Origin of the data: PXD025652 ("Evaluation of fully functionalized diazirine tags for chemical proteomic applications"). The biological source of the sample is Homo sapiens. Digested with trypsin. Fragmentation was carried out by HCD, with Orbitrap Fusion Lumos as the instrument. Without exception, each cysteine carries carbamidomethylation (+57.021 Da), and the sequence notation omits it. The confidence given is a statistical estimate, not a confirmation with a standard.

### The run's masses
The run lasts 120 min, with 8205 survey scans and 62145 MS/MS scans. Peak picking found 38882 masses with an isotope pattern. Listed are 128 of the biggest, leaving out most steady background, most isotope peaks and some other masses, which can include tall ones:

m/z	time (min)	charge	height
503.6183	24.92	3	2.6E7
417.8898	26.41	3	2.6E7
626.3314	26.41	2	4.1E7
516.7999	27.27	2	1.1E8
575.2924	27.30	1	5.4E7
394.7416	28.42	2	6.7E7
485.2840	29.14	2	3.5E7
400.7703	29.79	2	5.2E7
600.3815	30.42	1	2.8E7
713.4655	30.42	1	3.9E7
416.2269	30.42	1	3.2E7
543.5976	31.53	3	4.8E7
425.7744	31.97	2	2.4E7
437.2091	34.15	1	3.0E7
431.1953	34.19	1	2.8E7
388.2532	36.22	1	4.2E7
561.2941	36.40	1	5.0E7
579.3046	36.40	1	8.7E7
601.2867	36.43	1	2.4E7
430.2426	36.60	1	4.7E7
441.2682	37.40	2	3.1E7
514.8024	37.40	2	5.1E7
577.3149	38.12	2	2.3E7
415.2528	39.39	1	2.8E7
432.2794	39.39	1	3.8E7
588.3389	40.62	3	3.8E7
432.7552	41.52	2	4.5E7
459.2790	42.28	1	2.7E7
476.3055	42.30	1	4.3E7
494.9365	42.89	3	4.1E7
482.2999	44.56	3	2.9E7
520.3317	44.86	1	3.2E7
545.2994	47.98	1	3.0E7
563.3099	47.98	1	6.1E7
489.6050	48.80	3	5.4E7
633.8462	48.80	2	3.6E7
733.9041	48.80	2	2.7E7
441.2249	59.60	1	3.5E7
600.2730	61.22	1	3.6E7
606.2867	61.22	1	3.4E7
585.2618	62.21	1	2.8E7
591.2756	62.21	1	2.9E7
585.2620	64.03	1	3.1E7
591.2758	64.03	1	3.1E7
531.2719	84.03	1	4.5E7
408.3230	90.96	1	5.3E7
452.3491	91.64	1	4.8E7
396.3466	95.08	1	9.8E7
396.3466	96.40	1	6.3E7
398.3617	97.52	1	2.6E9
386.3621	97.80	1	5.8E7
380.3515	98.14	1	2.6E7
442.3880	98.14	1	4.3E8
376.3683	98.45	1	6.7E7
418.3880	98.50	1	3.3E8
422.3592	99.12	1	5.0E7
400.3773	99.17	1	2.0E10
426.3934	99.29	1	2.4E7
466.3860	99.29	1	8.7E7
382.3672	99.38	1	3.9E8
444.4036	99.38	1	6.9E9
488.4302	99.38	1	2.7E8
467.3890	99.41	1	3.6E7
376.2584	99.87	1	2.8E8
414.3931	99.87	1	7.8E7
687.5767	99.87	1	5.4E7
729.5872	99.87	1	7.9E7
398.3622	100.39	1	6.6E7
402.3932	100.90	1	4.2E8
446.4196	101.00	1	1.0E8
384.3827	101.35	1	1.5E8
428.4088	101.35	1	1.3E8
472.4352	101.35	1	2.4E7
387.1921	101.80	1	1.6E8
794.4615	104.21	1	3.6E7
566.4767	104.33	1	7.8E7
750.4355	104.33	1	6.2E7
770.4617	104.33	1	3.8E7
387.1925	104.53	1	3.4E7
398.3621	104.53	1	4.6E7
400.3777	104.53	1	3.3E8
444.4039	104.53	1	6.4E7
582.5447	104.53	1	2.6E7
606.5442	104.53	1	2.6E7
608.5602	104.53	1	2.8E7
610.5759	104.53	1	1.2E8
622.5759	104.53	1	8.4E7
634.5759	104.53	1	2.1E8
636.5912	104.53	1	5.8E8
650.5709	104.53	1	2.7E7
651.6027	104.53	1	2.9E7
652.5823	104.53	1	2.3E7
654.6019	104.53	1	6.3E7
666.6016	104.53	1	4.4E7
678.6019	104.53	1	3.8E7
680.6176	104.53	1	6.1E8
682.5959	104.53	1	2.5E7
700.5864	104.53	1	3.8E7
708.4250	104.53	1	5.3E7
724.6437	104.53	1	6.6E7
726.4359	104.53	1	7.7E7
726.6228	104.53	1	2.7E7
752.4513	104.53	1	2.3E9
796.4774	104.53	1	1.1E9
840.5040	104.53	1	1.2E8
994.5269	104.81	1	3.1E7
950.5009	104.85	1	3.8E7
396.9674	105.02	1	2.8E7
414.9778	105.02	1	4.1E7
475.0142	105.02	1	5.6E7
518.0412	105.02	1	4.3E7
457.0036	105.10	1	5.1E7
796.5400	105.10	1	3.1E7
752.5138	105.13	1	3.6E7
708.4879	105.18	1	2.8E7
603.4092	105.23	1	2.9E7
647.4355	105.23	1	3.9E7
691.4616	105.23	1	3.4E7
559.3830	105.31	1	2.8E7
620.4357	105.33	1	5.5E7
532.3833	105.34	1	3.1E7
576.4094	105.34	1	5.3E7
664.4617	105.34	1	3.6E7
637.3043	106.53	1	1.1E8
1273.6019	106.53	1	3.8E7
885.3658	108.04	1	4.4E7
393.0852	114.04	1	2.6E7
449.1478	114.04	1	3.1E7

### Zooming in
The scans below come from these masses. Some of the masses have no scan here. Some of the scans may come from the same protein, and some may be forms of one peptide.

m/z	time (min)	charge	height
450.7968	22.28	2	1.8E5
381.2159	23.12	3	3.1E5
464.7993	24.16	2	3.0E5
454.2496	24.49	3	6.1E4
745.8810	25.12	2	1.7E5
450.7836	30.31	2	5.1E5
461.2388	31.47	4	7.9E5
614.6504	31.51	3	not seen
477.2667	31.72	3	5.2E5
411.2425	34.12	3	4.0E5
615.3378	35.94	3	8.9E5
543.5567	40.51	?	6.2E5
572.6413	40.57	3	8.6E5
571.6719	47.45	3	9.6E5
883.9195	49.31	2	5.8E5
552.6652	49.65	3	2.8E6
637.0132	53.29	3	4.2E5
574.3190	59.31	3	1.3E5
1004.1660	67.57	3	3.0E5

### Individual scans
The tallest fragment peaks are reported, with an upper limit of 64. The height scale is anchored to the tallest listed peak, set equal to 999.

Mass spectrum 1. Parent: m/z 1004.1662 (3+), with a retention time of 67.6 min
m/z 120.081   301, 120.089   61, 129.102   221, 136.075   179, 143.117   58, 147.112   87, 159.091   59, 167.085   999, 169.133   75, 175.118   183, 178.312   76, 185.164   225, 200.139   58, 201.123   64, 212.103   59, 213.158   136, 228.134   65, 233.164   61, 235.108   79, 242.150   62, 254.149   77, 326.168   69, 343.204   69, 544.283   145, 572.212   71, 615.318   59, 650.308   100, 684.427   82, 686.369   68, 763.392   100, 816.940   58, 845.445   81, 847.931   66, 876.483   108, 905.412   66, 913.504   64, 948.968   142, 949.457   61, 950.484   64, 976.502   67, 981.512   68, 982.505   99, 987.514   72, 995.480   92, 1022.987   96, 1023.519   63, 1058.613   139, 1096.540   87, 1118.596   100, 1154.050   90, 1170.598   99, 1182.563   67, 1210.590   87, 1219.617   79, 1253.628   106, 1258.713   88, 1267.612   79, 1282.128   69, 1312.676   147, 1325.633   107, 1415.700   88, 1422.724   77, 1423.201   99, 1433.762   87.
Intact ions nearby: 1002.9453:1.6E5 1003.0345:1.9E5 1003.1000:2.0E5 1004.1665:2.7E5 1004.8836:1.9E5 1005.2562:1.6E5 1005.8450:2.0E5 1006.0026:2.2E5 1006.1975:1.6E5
Sequence: VIFSGSLDFFSDSFFNSAVQKAAPGSQR via the M+1 peak
Assignment confidence: very likely
Source protein: Dolichyl-diphosphooligosaccharide--protein glycosyltransferase 48 kDa subunit (DDOST, P39656)
Fragment annotation: 175.118 -> y1 | 544.283 -> y5 | 615.318 -> y6 | 686.369 -> y7 | 847.931 -> y16 2+ | 948.968 -> y18 2+ | 1253.628 -> y23 2+ | 1325.633 -> y25 2+ | 213.158 -> b2 | 1282.128 -> b24 2+ | 1182.563 -> b11-H2O | 1154.050 -> b21-NH3 2+ | 185.164 -> a2 | 120.081 -> imm(F)

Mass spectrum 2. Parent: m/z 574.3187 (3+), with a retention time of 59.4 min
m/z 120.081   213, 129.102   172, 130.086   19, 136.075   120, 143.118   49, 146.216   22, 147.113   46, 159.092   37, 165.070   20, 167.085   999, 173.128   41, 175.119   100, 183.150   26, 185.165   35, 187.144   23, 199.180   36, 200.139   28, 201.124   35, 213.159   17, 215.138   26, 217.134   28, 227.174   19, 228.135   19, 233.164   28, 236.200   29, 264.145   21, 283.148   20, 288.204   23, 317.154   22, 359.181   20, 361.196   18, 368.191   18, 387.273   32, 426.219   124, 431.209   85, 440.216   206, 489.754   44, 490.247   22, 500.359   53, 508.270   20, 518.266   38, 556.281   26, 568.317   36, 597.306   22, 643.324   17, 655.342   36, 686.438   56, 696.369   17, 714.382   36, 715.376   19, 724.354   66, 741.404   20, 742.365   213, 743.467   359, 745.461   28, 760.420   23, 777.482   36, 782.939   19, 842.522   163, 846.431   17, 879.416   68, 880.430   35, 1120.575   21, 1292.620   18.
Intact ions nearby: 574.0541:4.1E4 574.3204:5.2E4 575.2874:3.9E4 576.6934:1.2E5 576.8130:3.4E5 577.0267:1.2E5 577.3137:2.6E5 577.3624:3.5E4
Sequence: RGFFFSHVGWLLVR
Assignment confidence: near certain
Source protein: Stearoyl-CoA desaturase (SCD, O00767)
Fragment annotation: 175.119 -> y1 | 387.273 -> y3 | 500.359 -> y4 | 686.438 -> y5 | 743.467 -> y6 | 842.522 -> y7 | 782.939 -> y13 2+ | 361.196 -> b3 | 508.270 -> b4 | 655.342 -> b5 | 742.365 -> b6 | 879.416 -> b7 | 440.216 -> b7 2+ | 489.754 -> b8 2+ | 518.266 -> b9 2+ | 490.247 -> b4-H2O | 724.354 -> b6-H2O | 431.209 -> b7-H2O 2+ | 715.376 -> b12-H2O 2+ | 568.317 -> precursor-H2O 3+ | 185.165 -> internal-LV-CO | 199.180 -> internal-LL-CO | 213.159 -> internal-LV | 227.174 -> internal-LL | 120.081 -> imm(F) | 159.092 -> imm(W)

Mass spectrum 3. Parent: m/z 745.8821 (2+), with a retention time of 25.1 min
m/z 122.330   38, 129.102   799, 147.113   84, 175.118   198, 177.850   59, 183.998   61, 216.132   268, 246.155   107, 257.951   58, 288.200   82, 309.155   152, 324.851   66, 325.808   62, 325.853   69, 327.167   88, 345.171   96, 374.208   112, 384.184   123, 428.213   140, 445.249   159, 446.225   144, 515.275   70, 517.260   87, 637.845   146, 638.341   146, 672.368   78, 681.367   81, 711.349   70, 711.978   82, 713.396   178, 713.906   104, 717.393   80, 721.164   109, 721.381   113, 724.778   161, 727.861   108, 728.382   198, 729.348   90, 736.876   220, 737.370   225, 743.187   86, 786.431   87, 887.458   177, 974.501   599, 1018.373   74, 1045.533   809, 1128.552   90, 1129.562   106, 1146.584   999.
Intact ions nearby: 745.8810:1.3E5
Sequence: (+42.01)-SSKTASTNNIAQAR
Assignment confidence: near certain
Source protein: Guanine nucleotide-binding protein G(I)/G(S)/G(O) subunit gamma-12 (GNG12, Q9UBI6)
Fragment annotation: 175.118 -> y1 | 246.155 -> y2 | 374.208 -> y3 | 445.249 -> y4 | 672.368 -> y6 | 786.431 -> y7 | 887.458 -> y8 | 974.501 -> y9 | 1045.533 -> y10 | 1146.584 -> y11 | 637.845 -> y12 2+ | 681.367 -> y13 2+ | 345.171 -> b3 | 446.225 -> b4 | 517.260 -> b5 | 1129.562 -> y11-NH3 | 327.167 -> b3-H2O | 428.213 -> b4-H2O | 736.876 -> precursor-H2O 2+ | 737.370 -> precursor-NH3 2+ | 216.132 -> internal-SK | 638.341 -> y12 2+ iso1

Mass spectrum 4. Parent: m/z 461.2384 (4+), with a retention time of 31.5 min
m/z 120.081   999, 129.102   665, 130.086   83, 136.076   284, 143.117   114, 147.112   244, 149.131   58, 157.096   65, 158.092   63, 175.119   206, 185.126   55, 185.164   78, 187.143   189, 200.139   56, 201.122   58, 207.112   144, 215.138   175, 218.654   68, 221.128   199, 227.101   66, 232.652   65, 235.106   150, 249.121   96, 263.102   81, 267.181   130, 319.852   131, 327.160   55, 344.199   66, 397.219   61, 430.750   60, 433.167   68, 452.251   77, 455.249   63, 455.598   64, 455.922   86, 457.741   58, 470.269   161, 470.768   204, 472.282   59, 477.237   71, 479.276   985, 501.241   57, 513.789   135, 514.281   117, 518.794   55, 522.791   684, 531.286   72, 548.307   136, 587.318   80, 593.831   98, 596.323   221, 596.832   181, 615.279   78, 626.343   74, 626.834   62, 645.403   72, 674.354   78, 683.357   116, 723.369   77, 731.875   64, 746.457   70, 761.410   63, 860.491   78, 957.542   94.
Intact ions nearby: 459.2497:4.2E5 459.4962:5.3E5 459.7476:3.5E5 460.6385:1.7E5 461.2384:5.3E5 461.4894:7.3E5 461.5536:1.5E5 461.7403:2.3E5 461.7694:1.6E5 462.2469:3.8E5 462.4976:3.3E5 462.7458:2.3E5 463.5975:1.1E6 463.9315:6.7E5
Sequence: LTFDSSFSPNTGKKNAK
Assignment confidence: near certain
Source protein: Non-selective voltage-gated ion channel VDAC1 (VDAC1, P21796)
Fragment annotation: 147.112 -> y1 | 645.403 -> y6 | 860.491 -> y8 | 430.750 -> y8 2+ | 957.542 -> y9 | 479.276 -> y9 2+ | 319.852 -> y9 3+ | 522.791 -> y10 2+ | 596.323 -> y11 2+ | 683.357 -> y13 2+ | 215.138 -> b2 | 477.237 -> b4 | 129.102 -> y1-H2O | 130.086 -> y1-NH3 | 200.139 -> y2-H2O | 201.122 -> y2-NH3 | 470.269 -> y9-H2O 2+ | 513.789 -> y10-H2O 2+ | 514.281 -> y10-NH3 2+ | 587.318 -> y11-H2O 2+ | 674.354 -> y13-H2O 2+ | 344.199 -> b3-H2O | 187.143 -> a2 | 207.112 -> internal-SF-CO | 221.128 -> internal-TF-CO | 235.106 -> internal-SF | 249.121 -> internal-TF | 263.102 -> internal-FD | 120.081 -> imm(F)

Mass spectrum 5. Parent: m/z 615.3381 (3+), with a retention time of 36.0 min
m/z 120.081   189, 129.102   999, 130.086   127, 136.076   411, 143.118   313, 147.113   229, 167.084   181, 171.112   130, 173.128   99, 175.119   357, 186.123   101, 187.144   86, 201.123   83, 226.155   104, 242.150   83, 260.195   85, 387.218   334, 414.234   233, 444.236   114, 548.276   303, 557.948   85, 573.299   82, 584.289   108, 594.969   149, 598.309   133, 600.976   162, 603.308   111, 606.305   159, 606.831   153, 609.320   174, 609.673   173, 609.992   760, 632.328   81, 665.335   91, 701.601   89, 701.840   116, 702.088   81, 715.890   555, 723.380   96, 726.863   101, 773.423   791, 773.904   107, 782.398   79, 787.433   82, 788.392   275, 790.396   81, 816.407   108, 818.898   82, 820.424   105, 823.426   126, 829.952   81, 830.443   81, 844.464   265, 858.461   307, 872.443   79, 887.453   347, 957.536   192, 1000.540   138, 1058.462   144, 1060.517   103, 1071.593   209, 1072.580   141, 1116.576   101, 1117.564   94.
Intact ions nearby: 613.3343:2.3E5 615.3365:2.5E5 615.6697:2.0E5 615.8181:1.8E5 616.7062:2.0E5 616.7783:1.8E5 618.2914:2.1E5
Sequence: KGLDPYNVLAPKGASGTR
Assignment confidence: near certain
Source protein: Cytochrome c oxidase subunit 5B, mitochondrial (COX5B, P10606)
Fragment annotation: 175.119 -> y1 | 548.276 -> y6 | 773.423 -> y8 | 387.218 -> y8 2+ | 844.464 -> y9 | 957.536 -> y10 | 715.890 -> y14 2+ | 829.952 -> y16 2+ | 858.461 -> y17 2+ | 186.123 -> b2 | 414.234 -> b4 | 788.392 -> b7 | 887.453 -> b8 | 444.236 -> b8 2+ | 1000.540 -> b9 | 1071.593 -> b10 | 609.673 -> precursor-NH3 3+ | 143.118 -> internal-GL-CO | 171.112 -> internal-GL | 226.155 -> internal-PK | 136.076 -> imm(Y)

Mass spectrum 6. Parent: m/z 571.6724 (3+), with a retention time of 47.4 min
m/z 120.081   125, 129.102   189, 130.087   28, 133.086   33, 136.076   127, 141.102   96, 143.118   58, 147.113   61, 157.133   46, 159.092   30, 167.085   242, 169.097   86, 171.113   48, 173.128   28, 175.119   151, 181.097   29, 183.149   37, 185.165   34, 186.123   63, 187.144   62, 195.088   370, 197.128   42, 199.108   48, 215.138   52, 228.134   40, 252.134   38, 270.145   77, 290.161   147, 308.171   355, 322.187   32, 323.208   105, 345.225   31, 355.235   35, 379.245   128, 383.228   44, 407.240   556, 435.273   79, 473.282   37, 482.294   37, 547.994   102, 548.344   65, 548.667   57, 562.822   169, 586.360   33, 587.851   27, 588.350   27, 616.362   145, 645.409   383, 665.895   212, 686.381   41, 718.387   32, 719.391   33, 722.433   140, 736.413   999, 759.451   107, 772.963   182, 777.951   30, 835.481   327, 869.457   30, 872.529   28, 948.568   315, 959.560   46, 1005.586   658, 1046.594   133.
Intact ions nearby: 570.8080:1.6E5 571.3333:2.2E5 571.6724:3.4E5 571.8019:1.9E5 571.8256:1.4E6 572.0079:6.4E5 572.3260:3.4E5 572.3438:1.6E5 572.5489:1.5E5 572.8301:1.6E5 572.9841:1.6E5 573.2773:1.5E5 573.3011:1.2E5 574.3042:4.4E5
Sequence: APTIVGKSSLNPILFR
Assignment confidence: near certain
Source protein: Dolichyl-diphosphooligosaccharide--protein glycosyltransferase 48 kDa subunit (DDOST, P39656)
Fragment annotation: 175.119 -> y1 | 322.187 -> y2 | 435.273 -> y3 | 645.409 -> y5 | 323.208 -> y5 2+ | 759.451 -> y6 | 872.529 -> y7 | 959.560 -> y8 | 1046.594 -> y9 | 587.851 -> y10 2+ | 616.362 -> y11 2+ | 665.895 -> y12 2+ | 722.433 -> y13 2+ | 772.963 -> y14 2+ | 547.994 -> y15 3+ | 169.097 -> b2 | 270.145 -> b3 | 383.228 -> b4 | 482.294 -> b5 | 252.134 -> b3-H2O | 141.102 -> a2 | 355.235 -> a4 | 120.081 -> imm(F) | 588.350 -> y10 2+ iso1
Probable second peptide in the scan: HGLVPFAFVR, 2+, precursor 571.82. Ions: 195.088 -> b2 | 308.171 -> b3 | 407.240 -> b4 | 736.413 -> y6 | 835.481 -> y7 | 948.568 -> y8 | 1005.586 -> y9

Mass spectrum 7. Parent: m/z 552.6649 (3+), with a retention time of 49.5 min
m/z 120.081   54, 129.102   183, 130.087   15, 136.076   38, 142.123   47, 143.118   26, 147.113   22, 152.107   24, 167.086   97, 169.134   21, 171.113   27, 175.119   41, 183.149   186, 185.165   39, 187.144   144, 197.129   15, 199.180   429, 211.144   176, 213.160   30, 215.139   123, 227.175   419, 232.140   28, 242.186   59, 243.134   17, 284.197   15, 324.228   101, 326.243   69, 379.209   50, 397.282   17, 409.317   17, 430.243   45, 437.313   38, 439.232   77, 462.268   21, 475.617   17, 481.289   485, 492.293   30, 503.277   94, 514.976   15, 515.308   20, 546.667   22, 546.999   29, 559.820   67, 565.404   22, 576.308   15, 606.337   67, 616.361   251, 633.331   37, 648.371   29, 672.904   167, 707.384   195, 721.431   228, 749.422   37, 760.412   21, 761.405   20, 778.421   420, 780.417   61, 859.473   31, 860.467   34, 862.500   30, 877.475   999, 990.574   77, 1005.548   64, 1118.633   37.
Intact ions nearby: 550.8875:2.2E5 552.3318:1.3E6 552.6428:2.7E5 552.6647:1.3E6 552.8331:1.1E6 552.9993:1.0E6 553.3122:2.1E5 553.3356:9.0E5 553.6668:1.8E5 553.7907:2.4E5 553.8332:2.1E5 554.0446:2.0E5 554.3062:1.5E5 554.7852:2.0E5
Sequence: LTPLILKPFGNSISR
Assignment confidence: near certain
Source protein: Delta(14)-sterol reductase LBR (LBR, Q14739)
Fragment annotation: 175.119 -> y1 | 462.268 -> y4 | 576.308 -> y5 | 633.331 -> y6 | 439.232 -> y8 2+ | 1005.548 -> y9 | 503.277 -> y9 2+ | 1118.633 -> y10 | 559.820 -> y10 2+ | 616.361 -> y11 2+ | 672.904 -> y12 2+ | 721.431 -> y13 2+ | 481.289 -> y13 3+ | 514.976 -> y14 3+ | 215.139 -> b2 | 197.129 -> b2-H2O | 187.144 -> a2 | 284.197 -> a3 | 546.667 -> precursor-H2O 3+ | 324.228 -> internal-PLI | 430.243 -> internal-KPFG | 437.313 -> internal-PLIL | 565.404 -> internal-PLILK | 120.081 -> imm(F) | 515.308 -> y14 3+ iso1 | 546.999 -> precursor-H2O 3+ iso1

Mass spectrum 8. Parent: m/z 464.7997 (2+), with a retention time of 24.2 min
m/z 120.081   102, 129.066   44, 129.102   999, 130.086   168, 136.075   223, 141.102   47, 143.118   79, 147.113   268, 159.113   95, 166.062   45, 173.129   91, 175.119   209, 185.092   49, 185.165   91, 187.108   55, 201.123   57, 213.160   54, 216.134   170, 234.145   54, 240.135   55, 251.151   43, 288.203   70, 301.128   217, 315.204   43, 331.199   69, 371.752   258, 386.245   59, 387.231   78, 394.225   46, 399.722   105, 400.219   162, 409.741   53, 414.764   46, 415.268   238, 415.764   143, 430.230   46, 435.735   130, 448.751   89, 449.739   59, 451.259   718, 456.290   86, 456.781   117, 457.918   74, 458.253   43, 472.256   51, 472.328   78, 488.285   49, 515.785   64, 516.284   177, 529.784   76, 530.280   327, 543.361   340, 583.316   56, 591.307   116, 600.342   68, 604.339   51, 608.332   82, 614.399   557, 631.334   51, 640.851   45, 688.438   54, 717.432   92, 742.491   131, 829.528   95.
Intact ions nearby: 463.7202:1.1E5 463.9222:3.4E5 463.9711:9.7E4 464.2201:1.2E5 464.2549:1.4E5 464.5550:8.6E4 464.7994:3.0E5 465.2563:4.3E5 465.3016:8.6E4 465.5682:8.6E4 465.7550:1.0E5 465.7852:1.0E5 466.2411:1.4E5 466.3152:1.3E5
Sequence: VSKAAILAR
Assignment confidence: near certain
Source protein: Stearoyl-CoA desaturase (SCD, O00767)
Fragment annotation: 175.119 -> y1 | 472.328 -> y4 | 543.361 -> y5 | 614.399 -> y6 | 742.491 -> y7 | 371.752 -> y7 2+ | 829.528 -> y8 | 415.268 -> y8 2+ | 187.108 -> b2 | 315.204 -> b3 | 386.245 -> b4 | 159.113 -> a2 | 456.290 -> precursor-NH3 2+

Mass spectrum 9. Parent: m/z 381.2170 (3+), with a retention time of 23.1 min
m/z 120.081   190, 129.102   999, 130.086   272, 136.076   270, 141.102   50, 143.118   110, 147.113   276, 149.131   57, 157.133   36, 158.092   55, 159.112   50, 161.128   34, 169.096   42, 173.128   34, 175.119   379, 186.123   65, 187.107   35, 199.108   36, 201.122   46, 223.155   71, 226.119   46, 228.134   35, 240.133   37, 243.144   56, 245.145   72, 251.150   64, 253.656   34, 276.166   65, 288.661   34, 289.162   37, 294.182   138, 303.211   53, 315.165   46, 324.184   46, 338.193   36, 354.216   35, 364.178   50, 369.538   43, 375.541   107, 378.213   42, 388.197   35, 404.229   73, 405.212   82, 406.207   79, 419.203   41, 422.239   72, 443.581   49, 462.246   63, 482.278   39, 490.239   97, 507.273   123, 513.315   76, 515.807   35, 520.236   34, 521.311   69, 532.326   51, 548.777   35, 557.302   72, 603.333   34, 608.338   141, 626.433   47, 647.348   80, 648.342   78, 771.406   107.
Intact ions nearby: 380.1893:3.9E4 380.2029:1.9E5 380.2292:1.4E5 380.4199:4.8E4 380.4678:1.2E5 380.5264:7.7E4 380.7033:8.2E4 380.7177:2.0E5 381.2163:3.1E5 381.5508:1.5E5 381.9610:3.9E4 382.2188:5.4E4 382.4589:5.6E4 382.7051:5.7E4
Sequence: KGGKYSVQFK
Assignment confidence: near certain
Source protein: Dolichyl-diphosphooligosaccharide--protein glycosyltransferase 48 kDa subunit (DDOST, P39656)
Fragment annotation: 147.113 -> y1 | 294.182 -> y2 | 422.239 -> y3 | 521.311 -> y4 | 608.338 -> y5 | 771.406 -> y6 | 507.273 -> y9 2+ | 186.123 -> b2 | 243.144 -> b3 | 129.102 -> y1-H2O | 130.086 -> y1-NH3 | 404.229 -> y3-H2O | 405.212 -> y3-NH3 | 169.096 -> b2-NH3 | 226.119 -> b3-NH3 | 354.216 -> b4-NH3 | 603.333 -> b6-H2O | 375.541 -> precursor-NH3 3+ | 315.165 -> internal-SVQ | 406.207 -> internal-GGKY | 120.081 -> imm(F) | 136.076 -> imm(Y)

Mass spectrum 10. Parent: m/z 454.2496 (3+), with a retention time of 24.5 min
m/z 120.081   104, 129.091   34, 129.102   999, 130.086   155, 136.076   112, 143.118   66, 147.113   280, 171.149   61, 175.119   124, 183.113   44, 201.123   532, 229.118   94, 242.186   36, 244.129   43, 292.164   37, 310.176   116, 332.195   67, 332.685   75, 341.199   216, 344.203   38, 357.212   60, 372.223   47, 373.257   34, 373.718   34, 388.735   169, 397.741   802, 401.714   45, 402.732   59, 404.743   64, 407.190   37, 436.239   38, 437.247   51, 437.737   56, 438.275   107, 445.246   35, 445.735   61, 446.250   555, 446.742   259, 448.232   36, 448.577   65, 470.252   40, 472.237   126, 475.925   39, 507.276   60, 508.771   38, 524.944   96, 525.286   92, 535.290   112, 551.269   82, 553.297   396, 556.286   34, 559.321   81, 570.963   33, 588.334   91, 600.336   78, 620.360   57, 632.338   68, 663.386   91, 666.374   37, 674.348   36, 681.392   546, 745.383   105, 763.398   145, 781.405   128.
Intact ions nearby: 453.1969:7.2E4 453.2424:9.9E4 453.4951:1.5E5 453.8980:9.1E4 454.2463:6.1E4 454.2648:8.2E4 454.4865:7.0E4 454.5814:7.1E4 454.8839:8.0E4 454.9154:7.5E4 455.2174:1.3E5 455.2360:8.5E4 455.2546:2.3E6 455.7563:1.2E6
Sequence: PSRKFADGEVVR
Assignment confidence: very likely
Source protein: Delta(14)-sterol reductase LBR (LBR, Q14739)
Fragment annotation: 175.119 -> y1 | 373.257 -> y3 | 559.321 -> y5 | 674.348 -> y6 | 745.383 -> y7 | 344.203 -> b6 2+ | 401.714 -> b7 2+ | 448.577 -> precursor-NH3 3+ | 120.081 -> imm(F)

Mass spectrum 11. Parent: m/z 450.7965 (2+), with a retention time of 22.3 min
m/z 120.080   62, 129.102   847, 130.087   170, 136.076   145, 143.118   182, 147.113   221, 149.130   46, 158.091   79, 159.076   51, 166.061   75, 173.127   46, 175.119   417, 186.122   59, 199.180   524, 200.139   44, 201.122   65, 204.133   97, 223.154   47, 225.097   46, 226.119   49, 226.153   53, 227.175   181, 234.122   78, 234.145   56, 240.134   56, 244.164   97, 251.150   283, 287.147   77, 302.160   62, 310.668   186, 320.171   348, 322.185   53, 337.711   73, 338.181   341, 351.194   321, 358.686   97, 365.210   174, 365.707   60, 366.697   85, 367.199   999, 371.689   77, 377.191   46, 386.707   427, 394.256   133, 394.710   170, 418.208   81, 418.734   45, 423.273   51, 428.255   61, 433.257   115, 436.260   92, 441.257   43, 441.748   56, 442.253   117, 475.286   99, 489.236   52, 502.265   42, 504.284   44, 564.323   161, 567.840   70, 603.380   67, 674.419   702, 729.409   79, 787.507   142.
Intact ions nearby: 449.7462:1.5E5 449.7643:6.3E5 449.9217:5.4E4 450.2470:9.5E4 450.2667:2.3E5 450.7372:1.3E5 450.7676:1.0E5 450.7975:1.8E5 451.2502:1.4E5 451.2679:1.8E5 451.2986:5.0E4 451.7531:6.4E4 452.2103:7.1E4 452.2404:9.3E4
Sequence: IIAKLQSK
Assignment confidence: near certain
Source protein: ATP-dependent RNA helicase DHX15 (DHX15, O43143)
Fragment annotation: 147.113 -> y1 | 234.145 -> y2 | 475.286 -> y4 | 603.380 -> y5 | 674.419 -> y6 | 337.711 -> y6 2+ | 787.507 -> y7 | 394.256 -> y7 2+ | 227.175 -> b2 | 129.102 -> y1-H2O | 130.087 -> y1-NH3 | 199.180 -> a2

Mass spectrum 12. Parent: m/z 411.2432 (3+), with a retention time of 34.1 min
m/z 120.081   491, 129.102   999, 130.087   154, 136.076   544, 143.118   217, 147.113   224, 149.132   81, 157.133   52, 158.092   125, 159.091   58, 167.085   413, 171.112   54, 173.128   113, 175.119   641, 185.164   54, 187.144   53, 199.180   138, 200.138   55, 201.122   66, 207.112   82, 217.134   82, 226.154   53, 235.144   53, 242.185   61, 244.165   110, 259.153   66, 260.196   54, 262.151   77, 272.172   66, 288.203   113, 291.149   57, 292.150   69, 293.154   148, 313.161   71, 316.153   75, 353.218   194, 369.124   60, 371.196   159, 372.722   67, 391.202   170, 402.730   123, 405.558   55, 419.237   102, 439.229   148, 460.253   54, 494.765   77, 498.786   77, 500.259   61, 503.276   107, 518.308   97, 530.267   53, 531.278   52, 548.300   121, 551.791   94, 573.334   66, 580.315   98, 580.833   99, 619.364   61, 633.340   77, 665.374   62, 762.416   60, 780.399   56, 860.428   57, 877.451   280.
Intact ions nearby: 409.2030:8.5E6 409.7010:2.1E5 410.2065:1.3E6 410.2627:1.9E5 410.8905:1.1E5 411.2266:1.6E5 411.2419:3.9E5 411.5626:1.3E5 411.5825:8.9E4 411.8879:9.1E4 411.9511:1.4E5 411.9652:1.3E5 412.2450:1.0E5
Relative to scan 7, this peptide measures about 424.27 Da lighter. Shared peaks include that scan's y1, y8 2+ and y9 2+.
Sequence: ILKPFGNSISR
Assignment confidence: near certain
Source protein: Delta(14)-sterol reductase LBR (LBR, Q14739)
Fragment annotation: 175.119 -> y1 | 262.151 -> y2 | 780.399 -> y7 | 877.451 -> y8 | 439.229 -> y8 2+ | 293.154 -> y8 3+ | 503.276 -> y9 2+ | 158.092 -> y1-NH3 | 860.428 -> y8-NH3 | 494.765 -> y9-NH3 2+ | 199.180 -> a2 | 120.081 -> imm(F)

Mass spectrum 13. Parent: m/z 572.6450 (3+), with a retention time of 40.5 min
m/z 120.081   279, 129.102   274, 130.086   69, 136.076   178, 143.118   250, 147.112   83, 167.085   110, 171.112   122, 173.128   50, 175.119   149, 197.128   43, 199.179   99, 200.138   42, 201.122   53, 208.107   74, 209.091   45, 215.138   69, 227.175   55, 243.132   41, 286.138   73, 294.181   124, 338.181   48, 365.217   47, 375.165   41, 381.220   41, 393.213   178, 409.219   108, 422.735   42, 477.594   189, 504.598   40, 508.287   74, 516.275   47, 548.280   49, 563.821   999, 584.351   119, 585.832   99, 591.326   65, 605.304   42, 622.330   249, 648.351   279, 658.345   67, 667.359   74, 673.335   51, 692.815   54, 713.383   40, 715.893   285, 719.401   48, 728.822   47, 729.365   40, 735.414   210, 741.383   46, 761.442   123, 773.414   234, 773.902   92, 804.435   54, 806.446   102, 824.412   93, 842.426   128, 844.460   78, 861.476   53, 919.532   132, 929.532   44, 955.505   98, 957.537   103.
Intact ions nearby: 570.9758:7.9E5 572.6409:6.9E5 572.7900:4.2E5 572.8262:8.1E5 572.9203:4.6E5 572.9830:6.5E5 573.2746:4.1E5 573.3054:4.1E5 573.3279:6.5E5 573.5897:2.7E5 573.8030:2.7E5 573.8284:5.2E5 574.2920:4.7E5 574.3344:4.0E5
Relative to scan 5, the neutral mass is about 128.08 Da lighter. The peaks in common include scan 5's y1, y6, y8, y9, y10 and y14 2+.
Sequence: GLDPYNVLAPKGASGTR
Assignment confidence: very likely
Source protein: Cytochrome c oxidase subunit 5B, mitochondrial (COX5B, P10606)
Fragment annotation: 175.119 -> y1 | 548.280 -> y6 | 773.414 -> y8 | 844.460 -> y9 | 422.735 -> y9 2+ | 957.537 -> y10 | 585.832 -> y12 2+ | 667.359 -> y13 2+ | 715.893 -> y14 2+ | 477.594 -> y14 3+ | 171.112 -> b2 | 286.138 -> b3 | 143.118 -> a2 | 375.165 -> internal-PYN | 136.076 -> imm(Y)

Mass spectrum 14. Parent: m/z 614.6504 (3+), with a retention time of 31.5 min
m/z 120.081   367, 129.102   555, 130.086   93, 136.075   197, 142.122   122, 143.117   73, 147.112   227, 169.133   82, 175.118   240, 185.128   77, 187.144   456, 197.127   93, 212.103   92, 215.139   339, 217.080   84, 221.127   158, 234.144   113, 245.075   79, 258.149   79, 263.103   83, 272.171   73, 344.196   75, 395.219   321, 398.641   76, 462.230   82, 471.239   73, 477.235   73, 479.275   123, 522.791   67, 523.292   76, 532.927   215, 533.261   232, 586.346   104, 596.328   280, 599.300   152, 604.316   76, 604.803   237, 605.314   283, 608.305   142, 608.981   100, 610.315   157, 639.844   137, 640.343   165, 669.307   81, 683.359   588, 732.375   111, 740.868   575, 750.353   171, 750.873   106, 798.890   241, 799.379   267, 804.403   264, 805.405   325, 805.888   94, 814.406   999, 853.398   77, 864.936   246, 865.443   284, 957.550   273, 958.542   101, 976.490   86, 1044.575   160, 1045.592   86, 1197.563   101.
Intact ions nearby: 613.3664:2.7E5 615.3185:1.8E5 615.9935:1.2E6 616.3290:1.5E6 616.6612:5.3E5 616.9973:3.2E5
Same neutral mass as scan 4, at another charge and at about the same time. The peaks in common include that scan's b2, b4, y1, y9, y9 2+, y10 2+, y11 2+ and y13 2+.
Sequence: LTFDSSFSPNTGKKNAK
Assignment confidence: near certain
Source protein: Non-selective voltage-gated ion channel VDAC1 (VDAC1, P21796)
Fragment annotation: 147.112 -> y1 | 957.550 -> y9 | 479.275 -> y9 2+ | 1044.575 -> y10 | 522.791 -> y10 2+ | 596.328 -> y11 2+ | 639.844 -> y12 2+ | 683.359 -> y13 2+ | 740.868 -> y14 2+ | 814.406 -> y15 2+ | 864.936 -> y16 2+ | 215.139 -> b2 | 477.235 -> b4 | 1197.563 -> b11 | 129.102 -> y1-H2O | 130.086 -> y1-NH3 | 805.405 -> y15-H2O 2+ | 805.888 -> y15-NH3 2+ | 197.127 -> b2-H2O | 344.196 -> b3-H2O | 804.403 -> b15-NH3 2+ | 187.144 -> a2 | 608.981 -> precursor-NH3 3+ | 212.103 -> internal-PN | 263.103 -> internal-FD | 120.081 -> imm(F) | 523.292 -> y10 2+ iso1 | 640.343 -> y12 2+ iso1 | 865.443 -> y16 2+ iso1

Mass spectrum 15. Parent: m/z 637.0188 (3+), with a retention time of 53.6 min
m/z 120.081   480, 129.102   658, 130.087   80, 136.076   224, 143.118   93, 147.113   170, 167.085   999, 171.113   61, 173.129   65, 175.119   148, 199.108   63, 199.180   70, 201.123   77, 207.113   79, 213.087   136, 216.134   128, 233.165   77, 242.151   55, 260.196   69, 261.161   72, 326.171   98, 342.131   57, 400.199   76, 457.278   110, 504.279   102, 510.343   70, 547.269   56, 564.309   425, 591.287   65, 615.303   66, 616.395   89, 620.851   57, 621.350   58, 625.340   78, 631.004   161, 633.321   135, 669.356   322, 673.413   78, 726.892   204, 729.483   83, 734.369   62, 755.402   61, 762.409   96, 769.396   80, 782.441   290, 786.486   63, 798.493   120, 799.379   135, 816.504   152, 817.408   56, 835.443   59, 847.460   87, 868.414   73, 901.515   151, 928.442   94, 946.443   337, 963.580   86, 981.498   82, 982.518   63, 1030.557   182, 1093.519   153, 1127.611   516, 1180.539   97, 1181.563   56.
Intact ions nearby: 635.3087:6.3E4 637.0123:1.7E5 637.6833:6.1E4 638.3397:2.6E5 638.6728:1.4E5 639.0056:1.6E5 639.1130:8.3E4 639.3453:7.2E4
Sequence: SKGLAPDLPEDLYHLIK
Assignment confidence: near certain
Source protein: Small ribosomal subunit protein uS15 (RPS13, P62277)
Fragment annotation: 147.113 -> y1 | 260.196 -> y2 | 510.343 -> y4 | 786.486 -> y6 | 901.515 -> y7 | 1030.557 -> y8 | 1127.611 -> y9 | 564.309 -> y9 2+ | 620.851 -> y10 2+ | 726.892 -> y12 2+ | 762.409 -> y13 2+ | 847.460 -> y15 2+ | 216.134 -> b2 | 457.278 -> b5 | 669.356 -> b7 | 782.441 -> b8 | 129.102 -> y1-H2O | 130.087 -> y1-NH3 | 199.108 -> b2-NH3 | 242.151 -> internal-GLA | 326.171 -> internal-PDL | 342.131 -> internal-PED | 136.076 -> imm(Y) | 621.350 -> y10 2+ iso1

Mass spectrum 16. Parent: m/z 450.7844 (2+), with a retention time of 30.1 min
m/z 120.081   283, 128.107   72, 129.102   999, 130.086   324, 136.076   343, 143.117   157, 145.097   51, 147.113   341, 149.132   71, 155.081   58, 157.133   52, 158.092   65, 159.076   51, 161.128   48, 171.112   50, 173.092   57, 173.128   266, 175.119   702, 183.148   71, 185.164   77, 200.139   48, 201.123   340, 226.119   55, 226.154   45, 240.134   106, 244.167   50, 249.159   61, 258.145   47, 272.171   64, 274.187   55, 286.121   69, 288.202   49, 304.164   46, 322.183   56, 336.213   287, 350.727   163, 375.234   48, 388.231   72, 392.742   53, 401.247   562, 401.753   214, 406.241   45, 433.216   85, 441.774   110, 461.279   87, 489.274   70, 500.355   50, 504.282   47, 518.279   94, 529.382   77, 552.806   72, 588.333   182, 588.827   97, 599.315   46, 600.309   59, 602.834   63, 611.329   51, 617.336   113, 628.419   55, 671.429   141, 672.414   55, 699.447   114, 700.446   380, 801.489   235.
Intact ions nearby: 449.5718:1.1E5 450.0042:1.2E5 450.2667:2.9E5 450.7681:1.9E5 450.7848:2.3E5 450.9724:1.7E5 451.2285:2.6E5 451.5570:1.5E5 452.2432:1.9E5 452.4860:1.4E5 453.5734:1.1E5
Sequence: VTGNKILR
Assignment confidence: near certain
Source protein: Small ribosomal subunit protein uS15 (RPS13, P62277)
Fragment annotation: 175.119 -> y1 | 288.202 -> y2 | 529.382 -> y4 | 700.446 -> y6 | 350.727 -> y6 2+ | 801.489 -> y7 | 401.247 -> y7 2+ | 201.123 -> b2 | 258.145 -> b3 | 158.092 -> y1-NH3 | 392.742 -> y7-NH3 2+ | 240.134 -> b3-H2O | 173.128 -> a2 | 441.774 -> precursor-H2O 2+

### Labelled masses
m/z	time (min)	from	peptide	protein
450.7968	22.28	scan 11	IIAKLQSK	DHX15
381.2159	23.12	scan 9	KGGKYSVQFK	DDOST
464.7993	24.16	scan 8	VSKAAILAR	SCD
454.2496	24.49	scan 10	PSRKFADGEVVR	LBR
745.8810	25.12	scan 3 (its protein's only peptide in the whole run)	(+42.01)-SSKTASTNNIAQAR	GNG12 (rests on one peptide)
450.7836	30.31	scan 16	VTGNKILR	RPS13
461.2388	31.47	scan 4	LTFDSSFSPNTGKKNAK	VDAC1
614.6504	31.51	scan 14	LTFDSSFSPNTGKKNAK	VDAC1
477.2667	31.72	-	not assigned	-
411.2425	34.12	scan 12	ILKPFGNSISR	LBR
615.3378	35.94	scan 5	KGLDPYNVLAPKGASGTR	COX5B
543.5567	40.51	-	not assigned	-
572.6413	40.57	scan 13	GLDPYNVLAPKGASGTR	COX5B
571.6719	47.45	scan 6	APTIVGKSSLNPILFR	DDOST
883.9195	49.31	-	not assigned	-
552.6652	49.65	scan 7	LTPLILKPFGNSISR	LBR
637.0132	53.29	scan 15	SKGLAPDLPEDLYHLIK	RPS13
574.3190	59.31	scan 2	RGFFFSHVGWLLVR	SCD
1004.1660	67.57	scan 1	VIFSGSLDFFSDSFFNSAVQKAAPGSQR via the M+1 peak	DDOST

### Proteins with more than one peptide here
- Scans 1, 6 and 9: 3 peptides of Dolichyl-diphosphooligosaccharide--protein glycosyltransferase 48 kDa subunit (DDOST, P39656). These scans cover residues 183-198, 255-282 and 371-380 of its 456 residues.
- Scans 2 and 8: 2 peptides of Stearoyl-CoA desaturase (SCD, O00767). These scans cover residues 175-188 and 339-347 of its 359 residues.
- Scans 5 and 13: 2 peptides of Cytochrome c oxidase subunit 5B, mitochondrial (COX5B, P10606). These scans cover residues 57-74 of its 129 residues.
- Scans 7, 10 and 12: 3 peptides of Delta(14)-sterol reductase LBR (LBR, Q14739). These scans cover residues 2-13 and 117-131 of its 615 residues.
- Scans 15 and 16: 2 peptides of Small ribosomal subunit protein uS15 (RPS13, P62277). These scans cover residues 66-73 and 77-93 of its 151 residues.